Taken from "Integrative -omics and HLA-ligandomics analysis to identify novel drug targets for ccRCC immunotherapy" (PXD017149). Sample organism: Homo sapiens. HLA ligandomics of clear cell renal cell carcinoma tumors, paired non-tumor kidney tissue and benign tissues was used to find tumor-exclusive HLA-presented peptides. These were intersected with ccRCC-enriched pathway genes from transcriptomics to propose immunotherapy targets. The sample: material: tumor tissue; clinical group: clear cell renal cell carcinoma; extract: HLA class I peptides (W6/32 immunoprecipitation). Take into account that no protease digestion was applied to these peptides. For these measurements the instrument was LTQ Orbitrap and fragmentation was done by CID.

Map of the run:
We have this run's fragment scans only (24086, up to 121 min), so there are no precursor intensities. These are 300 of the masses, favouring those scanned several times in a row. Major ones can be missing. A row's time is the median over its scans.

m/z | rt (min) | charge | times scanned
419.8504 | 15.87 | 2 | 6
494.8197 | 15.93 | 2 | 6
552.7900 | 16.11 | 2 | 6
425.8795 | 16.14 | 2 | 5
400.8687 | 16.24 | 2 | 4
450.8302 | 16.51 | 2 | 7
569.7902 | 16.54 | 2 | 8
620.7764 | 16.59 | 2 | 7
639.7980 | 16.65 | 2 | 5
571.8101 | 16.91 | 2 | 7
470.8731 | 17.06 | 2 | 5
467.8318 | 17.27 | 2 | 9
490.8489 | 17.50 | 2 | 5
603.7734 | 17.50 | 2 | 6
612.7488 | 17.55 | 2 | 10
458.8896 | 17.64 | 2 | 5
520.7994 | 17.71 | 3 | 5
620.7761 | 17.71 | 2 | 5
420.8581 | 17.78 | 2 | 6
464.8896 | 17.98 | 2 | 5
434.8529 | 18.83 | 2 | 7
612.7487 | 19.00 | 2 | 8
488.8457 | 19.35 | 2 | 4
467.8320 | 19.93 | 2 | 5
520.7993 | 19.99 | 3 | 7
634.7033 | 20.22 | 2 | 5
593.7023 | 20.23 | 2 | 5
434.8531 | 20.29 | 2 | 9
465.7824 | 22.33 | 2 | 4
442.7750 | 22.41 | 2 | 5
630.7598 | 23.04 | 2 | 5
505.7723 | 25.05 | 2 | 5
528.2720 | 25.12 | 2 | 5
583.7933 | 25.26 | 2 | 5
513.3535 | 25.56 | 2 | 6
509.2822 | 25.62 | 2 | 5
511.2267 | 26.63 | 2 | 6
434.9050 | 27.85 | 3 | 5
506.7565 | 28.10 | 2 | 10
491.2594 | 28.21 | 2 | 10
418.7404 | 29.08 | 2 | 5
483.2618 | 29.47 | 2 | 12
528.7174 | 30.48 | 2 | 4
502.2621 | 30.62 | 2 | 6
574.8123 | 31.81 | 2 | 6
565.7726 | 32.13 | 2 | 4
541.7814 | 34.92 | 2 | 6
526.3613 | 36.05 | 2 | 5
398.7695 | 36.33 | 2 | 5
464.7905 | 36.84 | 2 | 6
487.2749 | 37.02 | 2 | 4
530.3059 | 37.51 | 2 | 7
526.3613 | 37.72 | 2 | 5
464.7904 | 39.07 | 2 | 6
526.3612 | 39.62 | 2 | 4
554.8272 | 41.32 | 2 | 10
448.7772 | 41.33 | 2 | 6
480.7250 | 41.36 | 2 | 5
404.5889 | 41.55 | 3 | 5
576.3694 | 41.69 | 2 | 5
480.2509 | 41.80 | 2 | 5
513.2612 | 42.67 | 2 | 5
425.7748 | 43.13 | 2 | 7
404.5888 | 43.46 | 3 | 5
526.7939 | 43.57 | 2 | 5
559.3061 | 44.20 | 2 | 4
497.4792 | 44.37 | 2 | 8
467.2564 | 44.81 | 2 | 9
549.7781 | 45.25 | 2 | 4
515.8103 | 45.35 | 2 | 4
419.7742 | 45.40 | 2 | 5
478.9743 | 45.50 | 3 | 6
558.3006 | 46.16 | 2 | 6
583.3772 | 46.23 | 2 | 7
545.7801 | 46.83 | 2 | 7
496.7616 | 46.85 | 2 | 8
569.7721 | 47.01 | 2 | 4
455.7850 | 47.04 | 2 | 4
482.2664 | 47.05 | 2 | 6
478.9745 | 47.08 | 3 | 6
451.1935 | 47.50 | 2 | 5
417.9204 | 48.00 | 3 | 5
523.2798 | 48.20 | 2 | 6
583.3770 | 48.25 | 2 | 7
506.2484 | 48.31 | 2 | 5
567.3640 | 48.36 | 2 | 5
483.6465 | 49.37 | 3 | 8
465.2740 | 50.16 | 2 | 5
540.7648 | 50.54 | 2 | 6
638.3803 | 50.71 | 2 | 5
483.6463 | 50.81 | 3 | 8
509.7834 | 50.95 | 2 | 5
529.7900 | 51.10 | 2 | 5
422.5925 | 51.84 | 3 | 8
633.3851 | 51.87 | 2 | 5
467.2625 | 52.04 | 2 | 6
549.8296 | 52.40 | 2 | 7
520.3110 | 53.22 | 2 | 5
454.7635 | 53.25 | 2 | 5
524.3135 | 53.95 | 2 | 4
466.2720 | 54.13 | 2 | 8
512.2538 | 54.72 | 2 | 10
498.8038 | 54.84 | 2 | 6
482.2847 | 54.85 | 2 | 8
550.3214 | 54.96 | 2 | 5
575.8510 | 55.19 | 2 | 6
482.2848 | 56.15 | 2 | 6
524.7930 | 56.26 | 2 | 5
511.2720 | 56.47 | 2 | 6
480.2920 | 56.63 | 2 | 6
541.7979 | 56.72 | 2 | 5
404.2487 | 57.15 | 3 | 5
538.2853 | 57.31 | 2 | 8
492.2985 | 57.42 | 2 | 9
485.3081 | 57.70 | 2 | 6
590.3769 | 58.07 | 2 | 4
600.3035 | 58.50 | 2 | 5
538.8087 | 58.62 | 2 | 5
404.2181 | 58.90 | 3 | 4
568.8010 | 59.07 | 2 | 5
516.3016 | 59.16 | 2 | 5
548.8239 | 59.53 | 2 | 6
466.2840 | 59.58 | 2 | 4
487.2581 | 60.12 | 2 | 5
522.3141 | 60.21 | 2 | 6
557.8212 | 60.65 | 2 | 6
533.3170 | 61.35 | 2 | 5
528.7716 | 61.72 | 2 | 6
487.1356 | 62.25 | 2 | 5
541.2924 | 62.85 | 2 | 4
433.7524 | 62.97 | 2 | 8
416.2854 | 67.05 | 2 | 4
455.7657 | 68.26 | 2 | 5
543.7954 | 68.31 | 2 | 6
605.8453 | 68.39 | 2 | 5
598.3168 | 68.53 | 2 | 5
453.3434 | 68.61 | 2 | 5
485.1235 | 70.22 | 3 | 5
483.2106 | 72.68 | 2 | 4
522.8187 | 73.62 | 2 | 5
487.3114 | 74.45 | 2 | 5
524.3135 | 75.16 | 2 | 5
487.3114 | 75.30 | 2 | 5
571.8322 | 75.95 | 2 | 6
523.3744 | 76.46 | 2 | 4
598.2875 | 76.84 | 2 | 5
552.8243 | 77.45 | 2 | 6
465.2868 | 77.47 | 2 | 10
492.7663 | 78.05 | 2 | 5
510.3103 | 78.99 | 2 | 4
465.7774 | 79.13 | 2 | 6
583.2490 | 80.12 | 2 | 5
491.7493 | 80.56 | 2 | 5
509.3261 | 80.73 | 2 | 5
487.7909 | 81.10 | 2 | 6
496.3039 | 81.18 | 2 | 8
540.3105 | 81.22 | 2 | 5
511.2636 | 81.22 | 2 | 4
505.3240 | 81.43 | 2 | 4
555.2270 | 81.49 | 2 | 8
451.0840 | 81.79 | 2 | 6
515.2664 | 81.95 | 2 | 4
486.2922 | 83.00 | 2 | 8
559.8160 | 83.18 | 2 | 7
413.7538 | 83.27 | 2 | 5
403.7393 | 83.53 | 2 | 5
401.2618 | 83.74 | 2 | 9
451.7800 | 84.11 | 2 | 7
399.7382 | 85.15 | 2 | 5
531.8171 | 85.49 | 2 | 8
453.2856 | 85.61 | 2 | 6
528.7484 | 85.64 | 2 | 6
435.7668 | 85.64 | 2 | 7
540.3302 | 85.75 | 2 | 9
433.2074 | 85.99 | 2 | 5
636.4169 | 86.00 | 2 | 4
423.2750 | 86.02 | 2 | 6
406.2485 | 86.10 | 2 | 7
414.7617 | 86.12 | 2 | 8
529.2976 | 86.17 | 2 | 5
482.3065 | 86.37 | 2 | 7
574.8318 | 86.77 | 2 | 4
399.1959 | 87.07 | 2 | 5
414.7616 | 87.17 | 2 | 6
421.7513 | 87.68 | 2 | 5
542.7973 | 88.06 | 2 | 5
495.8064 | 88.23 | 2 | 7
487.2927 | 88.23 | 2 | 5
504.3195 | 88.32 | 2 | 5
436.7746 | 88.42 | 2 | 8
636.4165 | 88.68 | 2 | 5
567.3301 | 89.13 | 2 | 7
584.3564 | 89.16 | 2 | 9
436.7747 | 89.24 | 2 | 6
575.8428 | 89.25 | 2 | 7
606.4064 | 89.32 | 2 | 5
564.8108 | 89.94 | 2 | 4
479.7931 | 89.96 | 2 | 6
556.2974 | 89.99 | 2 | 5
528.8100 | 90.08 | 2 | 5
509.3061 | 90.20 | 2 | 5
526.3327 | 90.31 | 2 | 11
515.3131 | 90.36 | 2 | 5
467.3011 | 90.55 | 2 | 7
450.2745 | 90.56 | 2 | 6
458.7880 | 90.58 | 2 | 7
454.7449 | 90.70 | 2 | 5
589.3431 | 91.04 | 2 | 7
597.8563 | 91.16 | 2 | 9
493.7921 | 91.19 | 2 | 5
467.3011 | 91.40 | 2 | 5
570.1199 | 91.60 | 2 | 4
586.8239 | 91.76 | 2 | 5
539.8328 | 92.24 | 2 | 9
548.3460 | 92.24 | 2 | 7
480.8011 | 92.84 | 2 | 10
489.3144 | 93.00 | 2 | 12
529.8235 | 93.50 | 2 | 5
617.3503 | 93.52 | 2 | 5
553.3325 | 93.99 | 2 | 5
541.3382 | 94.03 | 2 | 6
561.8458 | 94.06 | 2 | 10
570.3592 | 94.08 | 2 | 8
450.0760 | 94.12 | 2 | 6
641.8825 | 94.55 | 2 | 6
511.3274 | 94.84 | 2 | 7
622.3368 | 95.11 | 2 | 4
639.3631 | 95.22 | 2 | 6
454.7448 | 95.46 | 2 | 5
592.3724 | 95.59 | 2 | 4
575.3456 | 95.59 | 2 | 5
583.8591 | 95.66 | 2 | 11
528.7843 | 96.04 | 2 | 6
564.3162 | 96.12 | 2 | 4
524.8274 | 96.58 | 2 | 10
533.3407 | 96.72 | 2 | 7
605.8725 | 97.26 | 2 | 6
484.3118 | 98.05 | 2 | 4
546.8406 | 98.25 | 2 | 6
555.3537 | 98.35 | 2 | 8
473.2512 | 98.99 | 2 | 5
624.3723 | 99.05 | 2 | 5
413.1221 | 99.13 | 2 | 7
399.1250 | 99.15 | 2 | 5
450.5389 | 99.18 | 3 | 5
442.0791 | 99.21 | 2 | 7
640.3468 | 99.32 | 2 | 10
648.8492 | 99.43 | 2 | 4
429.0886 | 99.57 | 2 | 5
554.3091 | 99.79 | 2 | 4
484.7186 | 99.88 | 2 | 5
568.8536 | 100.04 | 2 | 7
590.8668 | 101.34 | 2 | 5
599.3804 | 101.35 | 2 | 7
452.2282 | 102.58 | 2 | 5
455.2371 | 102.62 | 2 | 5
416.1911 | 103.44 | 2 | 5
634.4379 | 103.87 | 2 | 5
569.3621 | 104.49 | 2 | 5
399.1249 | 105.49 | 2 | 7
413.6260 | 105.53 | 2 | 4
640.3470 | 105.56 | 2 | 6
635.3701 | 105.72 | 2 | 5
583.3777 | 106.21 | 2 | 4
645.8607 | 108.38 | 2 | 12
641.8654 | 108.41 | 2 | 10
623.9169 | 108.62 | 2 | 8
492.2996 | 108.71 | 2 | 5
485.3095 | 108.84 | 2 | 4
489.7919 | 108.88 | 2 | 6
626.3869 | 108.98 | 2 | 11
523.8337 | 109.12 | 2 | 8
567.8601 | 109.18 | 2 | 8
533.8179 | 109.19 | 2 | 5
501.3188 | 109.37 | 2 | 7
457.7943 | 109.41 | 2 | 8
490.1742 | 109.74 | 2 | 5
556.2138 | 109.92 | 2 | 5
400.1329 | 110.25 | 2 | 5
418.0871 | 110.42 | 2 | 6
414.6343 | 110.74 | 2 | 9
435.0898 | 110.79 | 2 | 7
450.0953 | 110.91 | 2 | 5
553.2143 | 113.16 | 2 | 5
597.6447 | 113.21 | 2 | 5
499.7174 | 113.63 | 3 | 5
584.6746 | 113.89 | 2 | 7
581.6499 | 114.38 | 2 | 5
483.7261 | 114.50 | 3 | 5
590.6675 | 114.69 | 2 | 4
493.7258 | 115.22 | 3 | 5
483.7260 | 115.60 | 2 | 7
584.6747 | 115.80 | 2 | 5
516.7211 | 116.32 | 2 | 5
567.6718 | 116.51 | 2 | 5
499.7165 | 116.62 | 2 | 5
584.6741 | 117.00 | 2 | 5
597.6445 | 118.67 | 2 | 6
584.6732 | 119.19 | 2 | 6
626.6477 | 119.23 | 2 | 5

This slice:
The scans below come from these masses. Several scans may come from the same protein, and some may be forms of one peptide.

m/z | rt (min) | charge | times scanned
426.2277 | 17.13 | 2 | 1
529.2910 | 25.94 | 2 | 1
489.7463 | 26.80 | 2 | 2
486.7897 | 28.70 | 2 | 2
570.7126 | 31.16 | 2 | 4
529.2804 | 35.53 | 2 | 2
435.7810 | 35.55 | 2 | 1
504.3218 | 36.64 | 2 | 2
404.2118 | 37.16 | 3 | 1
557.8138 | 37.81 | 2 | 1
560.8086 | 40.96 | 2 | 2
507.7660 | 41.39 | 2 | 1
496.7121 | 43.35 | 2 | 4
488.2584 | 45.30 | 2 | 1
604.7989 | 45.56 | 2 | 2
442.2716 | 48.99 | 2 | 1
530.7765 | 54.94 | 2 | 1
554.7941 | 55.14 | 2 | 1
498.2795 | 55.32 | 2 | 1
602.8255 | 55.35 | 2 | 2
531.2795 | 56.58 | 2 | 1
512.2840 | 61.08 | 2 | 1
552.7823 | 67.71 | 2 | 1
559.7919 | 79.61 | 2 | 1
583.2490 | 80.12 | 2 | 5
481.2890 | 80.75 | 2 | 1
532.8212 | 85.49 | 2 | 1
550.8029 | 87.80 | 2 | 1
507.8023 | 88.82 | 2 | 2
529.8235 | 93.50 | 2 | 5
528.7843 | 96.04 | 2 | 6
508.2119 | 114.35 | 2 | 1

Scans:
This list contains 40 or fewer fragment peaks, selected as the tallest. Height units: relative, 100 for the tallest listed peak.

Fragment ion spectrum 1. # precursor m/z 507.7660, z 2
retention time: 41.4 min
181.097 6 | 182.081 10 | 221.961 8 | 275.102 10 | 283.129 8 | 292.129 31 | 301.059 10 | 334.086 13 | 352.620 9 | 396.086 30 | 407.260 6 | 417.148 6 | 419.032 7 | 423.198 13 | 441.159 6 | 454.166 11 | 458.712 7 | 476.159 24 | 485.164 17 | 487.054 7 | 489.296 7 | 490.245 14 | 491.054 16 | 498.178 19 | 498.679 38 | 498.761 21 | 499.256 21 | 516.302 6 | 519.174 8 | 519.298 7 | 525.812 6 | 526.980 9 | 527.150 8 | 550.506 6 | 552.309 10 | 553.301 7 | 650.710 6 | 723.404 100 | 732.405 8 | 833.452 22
Matched peaks:
ion	m/z
y(1)	182.08
b(2)-NH3	275.10
y(2)	283.13
b(2)	292.13
precursor-H2O²⁺	498.76
precursor-NH3²⁺	499.26
y(5)	553.30
y(7)	723.40
b(7)	732.41
b(8)	833.45
Assignment: YQGLKAATY
Confidence in the match: confident
Protein: Ectonucleotide pyrophosphatase/phosphodiesterase family member 3 (ENPP3, O14638)

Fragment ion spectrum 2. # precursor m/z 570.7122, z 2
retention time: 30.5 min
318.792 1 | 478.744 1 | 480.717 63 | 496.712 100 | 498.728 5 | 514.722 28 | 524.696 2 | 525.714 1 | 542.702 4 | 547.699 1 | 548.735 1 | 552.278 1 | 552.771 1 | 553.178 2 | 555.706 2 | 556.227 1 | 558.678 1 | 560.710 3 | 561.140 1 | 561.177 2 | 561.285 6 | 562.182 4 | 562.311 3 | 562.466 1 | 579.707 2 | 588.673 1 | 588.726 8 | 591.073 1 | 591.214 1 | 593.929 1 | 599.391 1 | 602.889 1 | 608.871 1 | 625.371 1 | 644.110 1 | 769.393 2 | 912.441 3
Matched peaks: none made
Assignment: not identified

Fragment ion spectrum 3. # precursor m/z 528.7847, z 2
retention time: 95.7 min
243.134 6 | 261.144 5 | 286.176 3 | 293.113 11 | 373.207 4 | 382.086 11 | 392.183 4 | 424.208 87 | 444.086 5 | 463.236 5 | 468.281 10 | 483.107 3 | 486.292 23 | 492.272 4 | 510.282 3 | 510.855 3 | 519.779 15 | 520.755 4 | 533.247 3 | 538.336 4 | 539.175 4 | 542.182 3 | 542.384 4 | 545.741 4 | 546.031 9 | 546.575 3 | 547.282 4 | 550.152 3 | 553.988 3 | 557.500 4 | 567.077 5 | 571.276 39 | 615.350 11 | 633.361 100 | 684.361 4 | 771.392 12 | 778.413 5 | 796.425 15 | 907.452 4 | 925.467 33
Matched peaks:
ion	m/z
y(2)-H2O	243.13
y(2)	261.14
b(3)	286.18
YE internal	293.11
b(4)	373.21
y(3)	424.21
b(5)-H2O	468.28
b(5)	486.29
precursor-H2O²⁺	519.78
y(4)	571.28
b(6)-H2O	615.35
b(6)	633.36
y(5)	684.36
y(6)	771.39
b(7)-H2O	778.41
b(7)	796.43
b(8)-H2O	907.45
b(8)	925.47
Assignment: TAISLFYEL
Confidence in the match: confident
Protein: Elongation factor 2 (EEF2, P13639)

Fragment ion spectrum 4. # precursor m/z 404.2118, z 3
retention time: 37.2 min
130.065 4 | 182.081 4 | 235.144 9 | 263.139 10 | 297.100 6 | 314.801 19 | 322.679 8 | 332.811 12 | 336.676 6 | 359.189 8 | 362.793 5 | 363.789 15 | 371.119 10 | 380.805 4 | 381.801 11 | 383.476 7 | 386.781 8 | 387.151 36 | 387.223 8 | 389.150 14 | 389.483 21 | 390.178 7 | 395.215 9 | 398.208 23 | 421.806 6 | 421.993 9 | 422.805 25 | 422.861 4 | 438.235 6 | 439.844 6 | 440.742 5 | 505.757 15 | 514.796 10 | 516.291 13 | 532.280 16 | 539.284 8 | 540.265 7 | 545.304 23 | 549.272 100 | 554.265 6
Matched peaks:
ion	m/z
y(1)	182.08
b(5)²⁺	336.68
precursor-H2O³⁺	398.21
y(3)	438.24
y(7)²⁺	505.76
y(4)	539.28
y(8)-H2O²⁺	540.27
y(8)²⁺	549.27
Assignment: ISREWTQKY
Confidence in the match: confident
Protein: Ubiquitin-conjugating enzyme E2 D3 (UBE2D3, P61077)

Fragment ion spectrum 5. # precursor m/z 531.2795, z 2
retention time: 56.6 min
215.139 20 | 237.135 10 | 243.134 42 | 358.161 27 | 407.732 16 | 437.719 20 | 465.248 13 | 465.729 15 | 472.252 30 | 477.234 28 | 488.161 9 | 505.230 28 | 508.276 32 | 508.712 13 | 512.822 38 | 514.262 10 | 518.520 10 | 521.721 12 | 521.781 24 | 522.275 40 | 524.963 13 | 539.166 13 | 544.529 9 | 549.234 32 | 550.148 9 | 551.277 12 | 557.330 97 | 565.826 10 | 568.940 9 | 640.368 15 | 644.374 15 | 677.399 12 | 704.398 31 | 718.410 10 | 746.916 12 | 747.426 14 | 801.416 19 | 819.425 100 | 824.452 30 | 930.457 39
Matched peaks:
ion	m/z
a(2)	215.14
b(2)	243.13
b(3)	358.16
b(8)²⁺	465.73
a(4)	477.23
b(4)	505.23
precursor-H2O²⁺	522.28
y(5)	557.33
y(6)	704.40
b(7)	801.42
y(7)	819.43
b(8)	930.46
Assignment: IEDFPAKEL
Confidence in the match: confident
Protein: Sphingomyelin phosphodiesterase 4 (SMPD4, Q9NXE4)

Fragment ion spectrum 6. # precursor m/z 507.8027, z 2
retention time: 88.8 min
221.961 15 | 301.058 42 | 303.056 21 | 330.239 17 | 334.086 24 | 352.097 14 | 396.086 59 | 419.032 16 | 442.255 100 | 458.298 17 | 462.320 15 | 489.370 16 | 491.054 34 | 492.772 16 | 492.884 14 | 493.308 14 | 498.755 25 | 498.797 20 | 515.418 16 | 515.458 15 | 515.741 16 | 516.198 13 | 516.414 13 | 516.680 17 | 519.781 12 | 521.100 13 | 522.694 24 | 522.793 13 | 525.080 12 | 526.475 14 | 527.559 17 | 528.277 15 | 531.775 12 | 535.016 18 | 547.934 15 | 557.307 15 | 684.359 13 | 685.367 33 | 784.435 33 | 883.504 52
Matched peaks:
ion	m/z
y(3)	330.24
y(4)	458.30
precursor-H2O²⁺	498.80
b(5)	557.31
b(6)	685.37
b(7)	784.44
b(8)	883.50
Assignment: FVNPVQVVL
Confidence in the match: fairly confident
Competing matches: GTKGNVQVVI [doubtful]
Protein: Intermembrane lipid transfer protein VPS13D (VPS13D, Q5THJ4)

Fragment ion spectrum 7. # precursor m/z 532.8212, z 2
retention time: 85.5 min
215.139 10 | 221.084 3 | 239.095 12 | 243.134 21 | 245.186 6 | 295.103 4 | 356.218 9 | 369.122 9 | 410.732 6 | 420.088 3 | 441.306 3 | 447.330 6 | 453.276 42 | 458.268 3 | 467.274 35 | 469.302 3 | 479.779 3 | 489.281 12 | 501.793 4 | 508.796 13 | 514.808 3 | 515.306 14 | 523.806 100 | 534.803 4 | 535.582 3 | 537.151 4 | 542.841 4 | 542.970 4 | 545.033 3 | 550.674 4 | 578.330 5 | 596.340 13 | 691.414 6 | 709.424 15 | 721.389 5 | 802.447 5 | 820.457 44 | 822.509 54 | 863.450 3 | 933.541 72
Matched peaks:
ion	m/z
a(2)	215.14
b(2)	243.13
y(2)	245.19
b(3)	356.22
b(7)²⁺	410.73
a(4)	441.31
b(8)-H2O²⁺	458.27
b(8)²⁺	467.27
b(4)	469.30
y(5)-H2O	578.33
y(5)	596.34
y(6)-H2O	691.41
y(6)	709.42
b(6)	721.39
b(7)-H2O	802.45
b(7)	820.46
y(7)	822.51
b(8)	933.54
Assignment: LELLDHVLL
Confidence in the match: confident
Protein: Talin-1 (TLN1, Q9Y490)

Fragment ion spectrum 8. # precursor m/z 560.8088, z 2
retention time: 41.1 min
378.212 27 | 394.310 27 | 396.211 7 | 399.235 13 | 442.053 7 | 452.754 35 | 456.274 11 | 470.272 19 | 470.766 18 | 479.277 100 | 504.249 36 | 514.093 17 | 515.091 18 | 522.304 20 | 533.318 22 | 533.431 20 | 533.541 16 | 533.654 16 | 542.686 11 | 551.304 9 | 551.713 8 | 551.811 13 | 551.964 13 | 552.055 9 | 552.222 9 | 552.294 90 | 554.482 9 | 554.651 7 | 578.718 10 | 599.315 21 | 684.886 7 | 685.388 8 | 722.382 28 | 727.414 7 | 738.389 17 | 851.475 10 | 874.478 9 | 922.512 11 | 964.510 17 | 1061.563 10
Matched peaks:
ion	m/z
b(6)²⁺	378.21
b(3)	399.24
b(4)	470.27
y(4)	522.30
precursor-NH3²⁺	552.29
b(5)	599.32
y(6)	722.38
b(6)-NH3	738.39
b(7)-NH3	851.48
b(8)-NH3	922.51
y(8)	964.51
Assignment: RLEAERIAY
Confidence in the match: confident
Protein: Caldesmon (CALD1, Q05682)

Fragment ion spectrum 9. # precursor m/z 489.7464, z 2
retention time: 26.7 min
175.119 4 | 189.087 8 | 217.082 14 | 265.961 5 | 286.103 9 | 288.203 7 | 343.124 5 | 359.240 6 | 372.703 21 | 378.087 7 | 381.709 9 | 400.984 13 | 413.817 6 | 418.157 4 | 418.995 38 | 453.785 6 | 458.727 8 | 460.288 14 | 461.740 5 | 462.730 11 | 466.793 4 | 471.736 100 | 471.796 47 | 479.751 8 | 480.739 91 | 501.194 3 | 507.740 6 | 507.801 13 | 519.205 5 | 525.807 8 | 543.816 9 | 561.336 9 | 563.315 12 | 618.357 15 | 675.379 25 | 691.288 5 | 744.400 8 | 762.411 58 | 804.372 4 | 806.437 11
Matched peaks:
ion	m/z
y(1)	175.12
a(2)	189.09
b(2)	217.08
b(3)-H2O	286.10
y(2)	288.20
b(4)-H2O	343.12
y(3)	359.24
y(8)-H2O²⁺	372.70
y(8)²⁺	381.71
b(5)	418.16
y(4)	460.29
precursor-H2O²⁺	480.74
b(6)-H2O	501.19
b(6)	519.21
y(5)	561.34
y(6)	618.36
y(7)	675.38
b(8)	691.29
y(8)-H2O	744.40
y(8)	762.41
b(9)	804.37
Assignment: DTSGGTTALR
Confidence in the match: confident
Protein: DNA damage-binding protein 1 (DDB1, Q16531)

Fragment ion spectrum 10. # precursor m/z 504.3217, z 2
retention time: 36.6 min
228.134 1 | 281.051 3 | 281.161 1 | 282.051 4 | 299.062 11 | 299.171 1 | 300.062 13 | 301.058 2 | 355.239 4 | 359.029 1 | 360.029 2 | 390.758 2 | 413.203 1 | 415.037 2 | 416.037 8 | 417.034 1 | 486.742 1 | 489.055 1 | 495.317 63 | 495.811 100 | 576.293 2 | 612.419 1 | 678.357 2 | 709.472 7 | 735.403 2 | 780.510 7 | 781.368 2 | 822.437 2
Matched peaks:
ion	m/z
b(2)	228.13
b(3)-H2O	281.16
b(3)	299.17
y(6)²⁺	355.24
y(7)²⁺	390.76
precursor-H2O²⁺	495.32
precursor-NH3²⁺	495.81
y(5)	612.42
y(6)	709.47
y(7)	780.51
Assignment: QVAPPVLKR
Confidence in the match: fairly confident
Protein: ER membrane protein complex subunit 1 (EMC1, Q8N766)

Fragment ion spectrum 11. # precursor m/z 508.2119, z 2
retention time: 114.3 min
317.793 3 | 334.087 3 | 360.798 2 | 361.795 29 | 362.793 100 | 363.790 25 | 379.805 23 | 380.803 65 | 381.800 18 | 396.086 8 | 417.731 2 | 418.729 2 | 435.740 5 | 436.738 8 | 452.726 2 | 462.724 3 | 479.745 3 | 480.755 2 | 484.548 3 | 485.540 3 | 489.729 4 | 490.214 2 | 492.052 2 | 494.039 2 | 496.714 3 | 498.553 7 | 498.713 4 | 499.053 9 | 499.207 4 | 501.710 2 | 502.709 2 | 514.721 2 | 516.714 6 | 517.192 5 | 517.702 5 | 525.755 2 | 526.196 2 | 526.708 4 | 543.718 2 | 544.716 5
Matched peaks: none made
Assignment: unidentified

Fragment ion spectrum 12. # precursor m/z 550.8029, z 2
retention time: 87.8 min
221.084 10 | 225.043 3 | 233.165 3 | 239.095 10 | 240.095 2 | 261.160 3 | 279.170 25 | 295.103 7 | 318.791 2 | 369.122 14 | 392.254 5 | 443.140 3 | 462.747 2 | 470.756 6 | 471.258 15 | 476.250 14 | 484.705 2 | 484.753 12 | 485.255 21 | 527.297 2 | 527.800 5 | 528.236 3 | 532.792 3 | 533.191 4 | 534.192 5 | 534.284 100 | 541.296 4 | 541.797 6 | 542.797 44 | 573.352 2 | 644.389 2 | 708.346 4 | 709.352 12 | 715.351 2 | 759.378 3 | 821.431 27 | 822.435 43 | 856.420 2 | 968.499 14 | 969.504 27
Matched peaks:
ion	m/z
y(2)-H2O	261.16
y(2)	279.17
y(3)	392.25
b(8)-H2O²⁺	476.25
b(8)²⁺	485.26
precursor-H2O²⁺	541.80
b(6)	709.35
b(7)	822.44
b(8)	969.50
Assignment: TEDHLLLFL
Confidence in the match: leaning
Protein: ER membrane protein complex subunit 1 (EMC1, Q8N766), if the peptide is right

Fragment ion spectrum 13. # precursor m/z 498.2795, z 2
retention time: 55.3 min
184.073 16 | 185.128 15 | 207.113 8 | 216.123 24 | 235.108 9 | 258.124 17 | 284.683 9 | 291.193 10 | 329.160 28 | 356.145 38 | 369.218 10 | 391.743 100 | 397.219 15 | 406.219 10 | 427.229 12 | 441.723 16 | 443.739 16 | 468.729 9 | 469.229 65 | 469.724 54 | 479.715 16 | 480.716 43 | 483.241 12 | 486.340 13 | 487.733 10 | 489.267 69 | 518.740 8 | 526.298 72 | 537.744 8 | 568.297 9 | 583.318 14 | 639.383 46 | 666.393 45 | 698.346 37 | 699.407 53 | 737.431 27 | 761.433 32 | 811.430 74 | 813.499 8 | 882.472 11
Matched peaks:
ion	m/z
b(2)	185.13
y(3)	397.22
y(7)²⁺	406.22
y(5)	583.32
y(6)	698.35
y(7)	811.43
y(8)	882.47
Assignment: IAIDSVHQL
Confidence in the match: confident
Protein: Serine/threonine-protein kinase MRCK alpha (CDC42BPA, Q5VT25)

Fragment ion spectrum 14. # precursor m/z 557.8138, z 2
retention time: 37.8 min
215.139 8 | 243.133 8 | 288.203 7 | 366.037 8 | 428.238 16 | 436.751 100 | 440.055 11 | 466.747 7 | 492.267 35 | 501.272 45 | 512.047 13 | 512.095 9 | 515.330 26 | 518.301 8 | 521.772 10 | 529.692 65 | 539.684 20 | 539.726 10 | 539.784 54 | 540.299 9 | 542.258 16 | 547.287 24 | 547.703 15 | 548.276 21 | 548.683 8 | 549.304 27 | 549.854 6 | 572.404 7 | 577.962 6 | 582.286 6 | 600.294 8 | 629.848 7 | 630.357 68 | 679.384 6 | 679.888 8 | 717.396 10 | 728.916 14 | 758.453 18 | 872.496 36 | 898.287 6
Matched peaks:
ion	m/z
a(2)	215.14
b(2)	243.13
y(2)	288.20
y(7)-NH3²⁺	428.24
y(7)²⁺	436.75
b(8)²⁺	492.27
y(8)²⁺	501.27
y(4)	515.33
precursor-NH3²⁺	549.30
b(5)-H2O	582.29
b(5)	600.29
y(5)	630.36
y(6)	758.45
y(7)	872.50
Assignment: LENKDNIRL
Confidence in the match: confident
Protein: Ubiquitin-like-conjugating enzyme ATG3 (ATG3, Q9NT62)

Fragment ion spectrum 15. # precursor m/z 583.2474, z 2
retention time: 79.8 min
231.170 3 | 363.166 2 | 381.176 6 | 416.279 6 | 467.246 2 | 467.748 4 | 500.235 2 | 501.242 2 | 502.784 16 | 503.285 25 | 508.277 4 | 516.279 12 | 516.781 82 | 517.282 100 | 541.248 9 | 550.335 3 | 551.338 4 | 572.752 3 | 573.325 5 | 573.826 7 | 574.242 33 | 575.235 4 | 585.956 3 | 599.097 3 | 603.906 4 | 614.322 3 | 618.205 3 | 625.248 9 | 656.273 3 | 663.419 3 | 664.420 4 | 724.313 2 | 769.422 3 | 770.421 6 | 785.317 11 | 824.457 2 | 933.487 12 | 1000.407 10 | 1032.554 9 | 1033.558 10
Matched peaks:
ion	m/z
y(3)-H2O	363.17
y(3)	381.18
b(4)	541.25
precursor-H2O²⁺	574.24
y(5)	625.25
b(5)	656.27
y(6)	724.31
b(6)	785.32
b(8)	1000.41
Assignment: YMFVDENTF
Confidence in the match: confident
Protein: Retrotransposon Gag-like protein 8A (RTL8A, Q9BWD3) (or a close relative)
Looks chimeric with: GEEALLRYVL, charge 2, m/z 581.83; its peaks: y(2) 231.17, b(5) 500.24, y(4) 550.34, y(5) 663.42, b(7) 769.42

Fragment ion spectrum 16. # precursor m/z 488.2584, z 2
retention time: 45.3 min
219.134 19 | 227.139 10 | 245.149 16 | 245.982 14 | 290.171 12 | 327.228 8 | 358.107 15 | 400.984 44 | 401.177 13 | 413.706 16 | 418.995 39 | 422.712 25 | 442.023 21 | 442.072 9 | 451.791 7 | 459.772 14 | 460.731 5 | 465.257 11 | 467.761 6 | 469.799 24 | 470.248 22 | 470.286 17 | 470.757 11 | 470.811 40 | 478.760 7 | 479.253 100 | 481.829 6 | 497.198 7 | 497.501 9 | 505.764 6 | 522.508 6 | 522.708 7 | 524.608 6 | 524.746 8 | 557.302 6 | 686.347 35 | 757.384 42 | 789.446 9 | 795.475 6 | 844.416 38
Matched peaks:
ion	m/z
y(2)	219.13
y(3)	290.17
b(8)-H2O²⁺	413.71
b(8)²⁺	422.71
precursor-H2O²⁺	479.25
b(5)	557.30
b(6)	686.35
b(7)	757.38
y(7)	789.45
b(8)	844.42
Assignment: GETRLEASL
Confidence in the match: confident
Protein: Ectonucleotide pyrophosphatase/phosphodiesterase family member 3 (ENPP3, O14638)

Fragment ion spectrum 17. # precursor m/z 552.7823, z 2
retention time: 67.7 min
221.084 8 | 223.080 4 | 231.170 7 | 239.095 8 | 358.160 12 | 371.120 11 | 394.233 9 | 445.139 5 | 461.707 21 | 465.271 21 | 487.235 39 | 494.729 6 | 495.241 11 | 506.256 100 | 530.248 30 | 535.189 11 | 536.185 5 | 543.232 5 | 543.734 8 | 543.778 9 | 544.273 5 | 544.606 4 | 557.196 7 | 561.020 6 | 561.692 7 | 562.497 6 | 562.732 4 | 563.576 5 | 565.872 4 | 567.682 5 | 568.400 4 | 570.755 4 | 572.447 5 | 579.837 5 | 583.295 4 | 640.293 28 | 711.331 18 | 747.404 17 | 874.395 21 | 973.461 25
Matched peaks:
ion	m/z
y(2)	231.17
b(3)	358.16
y(3)	394.23
y(4)	465.27
precursor-H2O²⁺	543.78
precursor-NH3²⁺	544.27
b(6)	640.29
b(7)	711.33
y(7)	747.40
b(8)	874.40
b(9)	973.46
Assignment: IEDPGQAYVL
Confidence in the match: confident
Protein: Tyrosine-protein phosphatase non-receptor type 13 (PTPN13, Q12923)

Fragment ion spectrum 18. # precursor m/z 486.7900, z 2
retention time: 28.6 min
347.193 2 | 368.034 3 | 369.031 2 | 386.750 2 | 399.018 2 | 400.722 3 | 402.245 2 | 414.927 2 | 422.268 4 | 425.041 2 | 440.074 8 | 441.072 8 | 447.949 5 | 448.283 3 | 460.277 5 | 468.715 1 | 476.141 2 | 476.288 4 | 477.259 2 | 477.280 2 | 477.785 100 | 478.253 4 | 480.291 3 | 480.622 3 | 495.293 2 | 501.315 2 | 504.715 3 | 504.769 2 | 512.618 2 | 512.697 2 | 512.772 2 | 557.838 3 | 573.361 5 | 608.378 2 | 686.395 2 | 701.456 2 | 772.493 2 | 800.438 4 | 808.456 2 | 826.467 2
Matched peaks:
ion	m/z
y(3)	347.19
y(7)²⁺	386.75
y(8)²⁺	422.27
y(4)	460.28
precursor-H2O²⁺	477.79
b(5)-H2O	495.29
y(5)	573.36
b(6)-H2O	608.38
y(6)	701.46
y(7)	772.49
b(8)-H2O	808.46
b(8)	826.47
Assignment: EAAKILAEK
Confidence in the match: confident
Protein: MAP7 domain-containing protein 2 (MAP7D2, Q96T17)

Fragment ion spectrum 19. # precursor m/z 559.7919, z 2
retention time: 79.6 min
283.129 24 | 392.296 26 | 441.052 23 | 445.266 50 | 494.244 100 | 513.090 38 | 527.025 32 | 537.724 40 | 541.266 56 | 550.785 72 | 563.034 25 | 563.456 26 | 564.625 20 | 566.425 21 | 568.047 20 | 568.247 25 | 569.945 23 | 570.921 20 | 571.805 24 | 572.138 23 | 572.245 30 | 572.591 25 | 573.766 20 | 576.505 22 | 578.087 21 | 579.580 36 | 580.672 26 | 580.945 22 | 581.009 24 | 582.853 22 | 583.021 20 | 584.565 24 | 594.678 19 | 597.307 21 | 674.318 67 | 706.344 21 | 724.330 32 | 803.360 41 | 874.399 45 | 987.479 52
Matched peaks:
ion	m/z
y(4)	445.27
precursor-H2O²⁺	550.79
b(6)	674.32
b(7)	803.36
b(8)	874.40
b(9)	987.48
Assignment: IEAQTMEALL
Confidence in the match: fairly confident
Protein: Ribosome-binding protein 1 (RRBP1, Q9P2E9)

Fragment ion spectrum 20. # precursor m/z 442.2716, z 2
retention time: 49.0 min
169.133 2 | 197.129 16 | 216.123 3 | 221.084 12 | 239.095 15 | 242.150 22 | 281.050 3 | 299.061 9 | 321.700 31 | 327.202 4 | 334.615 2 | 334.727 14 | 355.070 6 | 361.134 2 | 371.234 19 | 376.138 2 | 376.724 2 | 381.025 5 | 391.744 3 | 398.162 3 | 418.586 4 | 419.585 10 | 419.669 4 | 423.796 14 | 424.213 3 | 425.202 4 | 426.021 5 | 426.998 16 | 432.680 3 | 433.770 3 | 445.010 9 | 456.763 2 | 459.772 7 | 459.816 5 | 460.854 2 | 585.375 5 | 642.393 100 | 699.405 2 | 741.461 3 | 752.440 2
Matched peaks:
ion	m/z
VP-CO internal	169.13
VP internal	197.13
b(3)	242.15
y(6)²⁺	321.70
y(7)²⁺	371.23
b(8)²⁺	376.72
y(6)	642.39
y(7)	741.46
b(8)	752.44
Assignment: AAVPARVSL
Confidence in the match: fairly confident
Protein: Gamma-aminobutyric acid receptor subunit delta (GABRD, O14764)

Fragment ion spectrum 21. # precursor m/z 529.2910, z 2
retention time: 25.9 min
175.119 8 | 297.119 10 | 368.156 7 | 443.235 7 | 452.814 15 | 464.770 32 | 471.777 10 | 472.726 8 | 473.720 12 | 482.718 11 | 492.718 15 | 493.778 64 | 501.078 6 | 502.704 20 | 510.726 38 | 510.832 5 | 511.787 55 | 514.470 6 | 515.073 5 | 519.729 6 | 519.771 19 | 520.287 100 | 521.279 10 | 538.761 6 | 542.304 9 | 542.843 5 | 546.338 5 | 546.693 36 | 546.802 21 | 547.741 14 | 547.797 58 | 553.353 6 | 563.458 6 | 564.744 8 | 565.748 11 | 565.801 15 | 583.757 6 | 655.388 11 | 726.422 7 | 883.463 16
Matched peaks:
ion	m/z
y(1)	175.12
b(3)-H2O	297.12
b(4)-H2O	368.16
y(3)-NH3	443.24
y(8)²⁺	464.77
precursor-H2O²⁺	520.29
y(4)-NH3	542.30
y(5)-NH3	655.39
y(6)-NH3	726.42
b(8)	883.46
Assignment: ENAALVRER
Confidence in the match: fairly confident
Protein: [F-actin]-monooxygenase MICAL2 (MICAL2, O94851)

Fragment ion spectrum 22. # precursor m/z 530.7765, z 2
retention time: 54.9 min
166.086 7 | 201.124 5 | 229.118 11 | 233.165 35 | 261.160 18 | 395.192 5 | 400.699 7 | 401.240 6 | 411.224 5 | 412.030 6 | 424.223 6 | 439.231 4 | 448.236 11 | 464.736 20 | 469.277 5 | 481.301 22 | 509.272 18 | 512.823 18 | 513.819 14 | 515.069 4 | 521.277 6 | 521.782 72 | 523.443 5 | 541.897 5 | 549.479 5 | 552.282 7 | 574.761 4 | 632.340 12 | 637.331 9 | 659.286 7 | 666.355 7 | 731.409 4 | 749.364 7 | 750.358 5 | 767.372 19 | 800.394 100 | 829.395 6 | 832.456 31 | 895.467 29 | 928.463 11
Matched peaks:
ion	m/z
y(1)	166.09
a(2)	233.17
b(2)	261.16
y(7)²⁺	400.70
b(3)	424.22
b(8)-H2O²⁺	439.23
b(8)²⁺	448.24
y(5)	509.27
b(4)	552.28
y(6)	637.33
b(7)-H2O	749.36
b(7)	767.37
y(7)	800.39
b(8)	895.47
Assignment: FIYQGSAKF
Confidence in the match: confident
Protein: Protein-glutamine gamma-glutamyltransferase 2 (TGM2, P21980)
Looks chimeric with: VETVYTHVL, charge 2, m/z 530.79; its peaks: b(2) 229.12, y(4) 469.28, y(5) 632.34, y(6) 731.41, y(7) 832.46

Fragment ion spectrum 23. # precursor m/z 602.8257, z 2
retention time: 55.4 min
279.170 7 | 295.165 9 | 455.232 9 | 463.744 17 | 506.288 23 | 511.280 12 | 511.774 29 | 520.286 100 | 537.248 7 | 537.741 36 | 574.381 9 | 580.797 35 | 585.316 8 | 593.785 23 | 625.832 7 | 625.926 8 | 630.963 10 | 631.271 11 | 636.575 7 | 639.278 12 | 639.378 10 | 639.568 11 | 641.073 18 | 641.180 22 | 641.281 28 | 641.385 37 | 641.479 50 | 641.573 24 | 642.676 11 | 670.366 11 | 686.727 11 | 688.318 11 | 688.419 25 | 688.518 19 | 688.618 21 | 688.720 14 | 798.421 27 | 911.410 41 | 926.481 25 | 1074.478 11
Matched peaks:
ion	m/z
y(2)	279.17
b(8)-NH3²⁺	455.23
b(8)²⁺	463.74
b(9)-H2O²⁺	511.28
b(9)-NH3²⁺	511.77
b(9)²⁺	520.29
b(6)	670.37
b(7)	798.42
b(8)	926.48
Assignment: AQNSRIQQLF
Confidence in the match: fairly confident
Protein: Angiopoietin-related protein 4 (ANGPTL4, Q9BY76)

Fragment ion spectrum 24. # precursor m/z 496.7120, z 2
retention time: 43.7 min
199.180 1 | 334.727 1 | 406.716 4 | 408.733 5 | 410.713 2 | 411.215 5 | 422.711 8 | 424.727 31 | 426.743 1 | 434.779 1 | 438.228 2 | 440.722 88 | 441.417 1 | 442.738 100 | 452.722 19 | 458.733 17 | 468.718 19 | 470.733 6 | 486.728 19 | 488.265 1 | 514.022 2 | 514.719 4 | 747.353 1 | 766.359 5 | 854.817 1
Matched peaks: none made
Assignment: unassigned

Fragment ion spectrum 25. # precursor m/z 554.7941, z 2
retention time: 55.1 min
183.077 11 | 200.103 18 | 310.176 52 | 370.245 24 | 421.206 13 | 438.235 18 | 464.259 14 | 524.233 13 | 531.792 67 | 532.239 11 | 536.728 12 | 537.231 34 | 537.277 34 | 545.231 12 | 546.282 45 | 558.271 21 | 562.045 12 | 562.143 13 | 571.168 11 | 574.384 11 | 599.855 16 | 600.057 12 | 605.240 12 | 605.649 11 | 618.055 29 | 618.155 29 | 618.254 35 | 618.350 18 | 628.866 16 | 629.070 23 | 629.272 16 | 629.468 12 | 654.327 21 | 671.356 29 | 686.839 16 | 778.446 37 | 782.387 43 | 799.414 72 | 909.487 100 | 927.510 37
Matched peaks:
ion	m/z
b(2)-NH3	183.08
b(2)	200.10
y(2)	310.18
LQK internal	370.25
y(3)-NH3	421.21
y(3)	438.24
b(8)²⁺	464.26
precursor-NH3²⁺	546.28
b(5)	558.27
b(6)-NH3	654.33
b(6)	671.36
y(6)	778.45
b(7)-NH3	782.39
b(7)	799.41
y(7)	909.49
b(8)	927.51
Assignment: AQMNLLQKY
Confidence in the match: confident
Protein: Rho GTPase-activating protein 7 (DLC1, Q96QB1)

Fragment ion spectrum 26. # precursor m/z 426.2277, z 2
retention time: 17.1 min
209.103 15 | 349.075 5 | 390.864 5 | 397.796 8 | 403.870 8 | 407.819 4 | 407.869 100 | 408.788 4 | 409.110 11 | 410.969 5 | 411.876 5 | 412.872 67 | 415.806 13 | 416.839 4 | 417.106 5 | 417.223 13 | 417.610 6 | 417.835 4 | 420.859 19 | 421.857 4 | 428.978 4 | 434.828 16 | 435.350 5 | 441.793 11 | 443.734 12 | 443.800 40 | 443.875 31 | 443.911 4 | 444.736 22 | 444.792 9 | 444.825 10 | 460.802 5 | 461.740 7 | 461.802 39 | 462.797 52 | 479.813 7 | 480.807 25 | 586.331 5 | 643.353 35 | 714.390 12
Matched peaks:
ion	m/z
b(2)	209.10
precursor-H2O²⁺	417.22
y(6)	586.33
y(7)	643.35
y(8)	714.39
Assignment: HAGGPVSAR
Confidence in the match: fairly confident
Protein: Ectonucleotide pyrophosphatase/phosphodiesterase family member 3 (ENPP3, O14638)

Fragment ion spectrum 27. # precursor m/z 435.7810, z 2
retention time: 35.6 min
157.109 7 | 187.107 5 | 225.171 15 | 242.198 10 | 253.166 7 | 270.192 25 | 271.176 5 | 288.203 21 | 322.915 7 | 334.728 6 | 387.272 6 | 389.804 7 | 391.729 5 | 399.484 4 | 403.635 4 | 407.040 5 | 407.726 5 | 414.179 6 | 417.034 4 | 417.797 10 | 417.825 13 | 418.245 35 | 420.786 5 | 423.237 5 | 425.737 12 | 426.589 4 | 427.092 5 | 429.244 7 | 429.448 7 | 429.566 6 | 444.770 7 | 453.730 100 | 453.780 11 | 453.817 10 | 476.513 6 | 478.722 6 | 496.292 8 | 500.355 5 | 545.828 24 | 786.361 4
Matched peaks: none made
Assignment: not identified

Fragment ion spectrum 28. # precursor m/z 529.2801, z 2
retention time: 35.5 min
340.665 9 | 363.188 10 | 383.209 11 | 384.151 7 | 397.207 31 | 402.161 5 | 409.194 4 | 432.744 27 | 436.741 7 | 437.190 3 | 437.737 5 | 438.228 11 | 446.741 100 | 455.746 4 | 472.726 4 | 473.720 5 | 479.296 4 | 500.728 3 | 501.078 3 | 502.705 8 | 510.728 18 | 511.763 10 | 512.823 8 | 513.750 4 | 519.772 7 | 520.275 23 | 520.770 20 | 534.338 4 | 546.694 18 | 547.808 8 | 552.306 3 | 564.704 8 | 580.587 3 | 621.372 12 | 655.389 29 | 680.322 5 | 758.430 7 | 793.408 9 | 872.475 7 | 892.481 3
Matched peaks:
ion	m/z
b(6)²⁺	340.67
b(7)²⁺	397.21
a(4)	409.19
y(7)²⁺	436.74
b(4)	437.19
b(8)-H2O²⁺	437.74
b(8)-NH3²⁺	438.23
b(8)²⁺	446.74
precursor-H2O²⁺	520.28
precursor-NH3²⁺	520.77
y(4)	534.34
y(5)	621.37
b(6)	680.32
y(6)	758.43
b(7)	793.41
y(7)	872.48
b(8)	892.48
Assignment: GQNHSRIVF
Confidence in the match: confident
Protein: Gem-associated protein 5 (GEMIN5, Q8TEQ6)

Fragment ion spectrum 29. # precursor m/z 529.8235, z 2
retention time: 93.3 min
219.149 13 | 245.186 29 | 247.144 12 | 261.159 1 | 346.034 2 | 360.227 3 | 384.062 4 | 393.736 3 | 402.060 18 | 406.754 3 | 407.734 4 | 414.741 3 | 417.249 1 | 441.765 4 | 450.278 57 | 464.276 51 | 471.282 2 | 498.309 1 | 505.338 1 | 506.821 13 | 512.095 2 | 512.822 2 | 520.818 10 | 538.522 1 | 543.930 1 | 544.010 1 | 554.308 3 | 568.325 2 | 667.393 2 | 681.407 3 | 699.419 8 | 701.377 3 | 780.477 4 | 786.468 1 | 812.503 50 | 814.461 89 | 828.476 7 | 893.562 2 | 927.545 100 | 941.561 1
Matched peaks:
ion	m/z
a(2)	219.15
y(2)	245.19
b(2)	247.14
FI internal	261.16
b(3)	360.23
y(7)²⁺	406.75
b(7)²⁺	407.73
b(4)	417.25
b(8)²⁺	464.28
y(4)	505.34
precursor-H2O²⁺	520.82
b(5)	554.31
y(6)	699.42
b(6)	701.38
a(7)	786.47
y(7)	812.50
b(7)	814.46
b(8)	927.55
Assignment: FVLGHFILL
Confidence in the match: confident
Protein: Protein-glutamine gamma-glutamyltransferase 2 (TGM2, P21980)

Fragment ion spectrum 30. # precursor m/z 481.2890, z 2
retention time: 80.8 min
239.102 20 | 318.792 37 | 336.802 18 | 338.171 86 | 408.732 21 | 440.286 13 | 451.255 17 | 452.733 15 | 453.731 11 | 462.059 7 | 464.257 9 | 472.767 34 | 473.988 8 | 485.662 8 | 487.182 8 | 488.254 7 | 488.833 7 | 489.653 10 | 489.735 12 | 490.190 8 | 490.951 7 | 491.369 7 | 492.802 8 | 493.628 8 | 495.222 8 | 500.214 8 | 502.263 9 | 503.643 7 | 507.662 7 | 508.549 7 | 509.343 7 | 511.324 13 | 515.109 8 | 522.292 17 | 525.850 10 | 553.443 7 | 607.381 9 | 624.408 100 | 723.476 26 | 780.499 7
Matched peaks:
ion	m/z
y(2)	239.10
y(3)	338.17
b(4)	440.29
y(4)	451.26
b(5)	511.32
y(5)	522.29
b(6)-NH3	607.38
b(6)	624.41
b(7)	723.48
b(8)	780.50
Assignment: ILNVAIVGY
Confidence in the match: fairly confident
Protein: Riboflavin kinase (RFK, Q969G6)

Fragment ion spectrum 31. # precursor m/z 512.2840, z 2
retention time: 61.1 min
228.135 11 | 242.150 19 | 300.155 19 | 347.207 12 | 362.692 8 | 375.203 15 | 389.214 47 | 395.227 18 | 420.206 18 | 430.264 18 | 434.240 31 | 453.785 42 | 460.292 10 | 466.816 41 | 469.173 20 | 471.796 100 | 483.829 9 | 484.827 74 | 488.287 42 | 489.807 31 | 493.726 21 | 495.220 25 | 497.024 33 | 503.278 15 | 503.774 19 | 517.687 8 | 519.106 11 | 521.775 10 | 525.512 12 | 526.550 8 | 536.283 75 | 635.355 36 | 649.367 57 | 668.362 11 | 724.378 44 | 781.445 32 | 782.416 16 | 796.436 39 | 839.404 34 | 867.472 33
Matched peaks:
ion	m/z
b(3)	228.14
a(4)	347.21
b(4)	375.20
y(3)	389.21
y(7)²⁺	434.24
a(5)	460.29
b(5)	488.29
precursor-H2O²⁺	503.28
precursor-NH3²⁺	503.77
y(4)	536.28
b(6)	635.36
y(5)	649.37
y(6)	796.44
y(7)	867.47
Assignment: GVAFIFNQK
Confidence in the match: confident
Protein: [F-actin]-monooxygenase MICAL2 (MICAL2, O94851) (or a close relative)

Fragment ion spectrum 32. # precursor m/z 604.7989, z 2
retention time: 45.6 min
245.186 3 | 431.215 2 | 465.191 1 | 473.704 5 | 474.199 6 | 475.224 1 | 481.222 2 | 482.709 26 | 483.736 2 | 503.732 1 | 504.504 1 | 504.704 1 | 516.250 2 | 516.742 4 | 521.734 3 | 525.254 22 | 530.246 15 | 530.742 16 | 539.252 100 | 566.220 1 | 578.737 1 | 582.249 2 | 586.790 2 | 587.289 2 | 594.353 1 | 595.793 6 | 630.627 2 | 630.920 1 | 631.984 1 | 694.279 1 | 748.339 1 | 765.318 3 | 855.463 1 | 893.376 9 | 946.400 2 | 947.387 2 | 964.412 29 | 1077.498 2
Matched peaks:
ion	m/z
y(2)	245.19
b(9)-H2O²⁺	473.70
b(9)-NH3²⁺	474.20
b(9)²⁺	482.71
b(10)-H2O²⁺	530.25
b(10)-NH3²⁺	530.74
b(10)²⁺	539.25
b(5)	566.22
precursor-H2O²⁺	595.79
b(6)	694.28
b(7)	765.32
y(8)	855.46
b(8)	893.38
b(9)-H2O	946.40
b(9)-NH3	947.39
b(9)	964.41
b(10)	1077.50
Assignment: SEHPDQAQAIL
Confidence in the match: confident
Protein: Spectrin beta chain, non-erythrocytic 1 (SPTBN1, Q01082)

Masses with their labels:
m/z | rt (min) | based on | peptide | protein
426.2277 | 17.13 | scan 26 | HAGGPVSAR | ENPP3
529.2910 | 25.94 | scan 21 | ENAALVRER | MICAL2
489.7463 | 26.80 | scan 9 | DTSGGTTALR | DDB1
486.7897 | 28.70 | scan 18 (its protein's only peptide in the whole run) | EAAKILAEK | MAP7D2 (rests on one peptide)
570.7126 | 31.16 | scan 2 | unknown | -
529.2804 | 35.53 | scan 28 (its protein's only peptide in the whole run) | GQNHSRIVF | GEMIN5 (rests on one peptide)
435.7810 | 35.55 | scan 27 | unknown | -
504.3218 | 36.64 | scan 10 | QVAPPVLKR | EMC1
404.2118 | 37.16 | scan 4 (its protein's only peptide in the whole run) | ISREWTQKY | UBE2D3 (rests on one peptide)
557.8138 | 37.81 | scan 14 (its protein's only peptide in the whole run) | LENKDNIRL | ATG3 (rests on one peptide)
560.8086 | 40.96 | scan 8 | RLEAERIAY | CALD1
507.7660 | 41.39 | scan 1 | YQGLKAATY | ENPP3
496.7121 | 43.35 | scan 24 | unknown | -
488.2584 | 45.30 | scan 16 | GETRLEASL | ENPP3
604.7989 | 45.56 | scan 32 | SEHPDQAQAIL | SPTBN1
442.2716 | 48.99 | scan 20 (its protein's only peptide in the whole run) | AAVPARVSL | GABRD (rests on one peptide)
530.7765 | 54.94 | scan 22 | FIYQGSAKF | TGM2
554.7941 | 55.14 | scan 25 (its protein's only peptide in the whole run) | AQMNLLQKY | DLC1 (rests on one peptide)
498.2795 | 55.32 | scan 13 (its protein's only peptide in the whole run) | IAIDSVHQL | CDC42BPA (rests on one peptide)
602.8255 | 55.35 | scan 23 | AQNSRIQQLF | ANGPTL4
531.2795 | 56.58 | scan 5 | IEDFPAKEL | SMPD4
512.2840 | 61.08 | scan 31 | GVAFIFNQK | MICAL2 (or a close relative)
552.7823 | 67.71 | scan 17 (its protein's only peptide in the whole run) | IEDPGQAYVL | PTPN13 (rests on one peptide)
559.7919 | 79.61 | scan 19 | IEAQTMEALL | RRBP1
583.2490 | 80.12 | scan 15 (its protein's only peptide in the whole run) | YMFVDENTF | RTL8A (or a close relative) (rests on one peptide)
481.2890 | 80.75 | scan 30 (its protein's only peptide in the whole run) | ILNVAIVGY | RFK (rests on one peptide)
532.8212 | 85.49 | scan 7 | LELLDHVLL | TLN1
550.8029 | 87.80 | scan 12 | TEDHLLLFL (uncertain) | EMC1, if the peptide is right
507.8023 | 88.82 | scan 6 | FVNPVQVVL | VPS13D
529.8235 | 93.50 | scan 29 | FVLGHFILL | TGM2
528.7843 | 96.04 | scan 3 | TAISLFYEL | EEF2
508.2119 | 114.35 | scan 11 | unknown | -

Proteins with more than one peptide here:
- Scans 1, 16 and 26: 3 peptides of Ectonucleotide pyrophosphatase/phosphodiesterase family member 3 (ENPP3, O14638). These scans cover residues 104-112, 261-269 and 329-337 of its 875 residues.
- Scans 21 and 31: 2 peptides of [F-actin]-monooxygenase MICAL2 (MICAL2, O94851). These scans cover residues 265-273 and 378-386 of its 1957 residues. 1 of the peptides could also come from a close relative.
- Scans 22 and 29: 2 peptides of Protein-glutamine gamma-glutamyltransferase 2 (TGM2, P21980). These scans cover residues 130-138 and 166-174 of its 687 residues.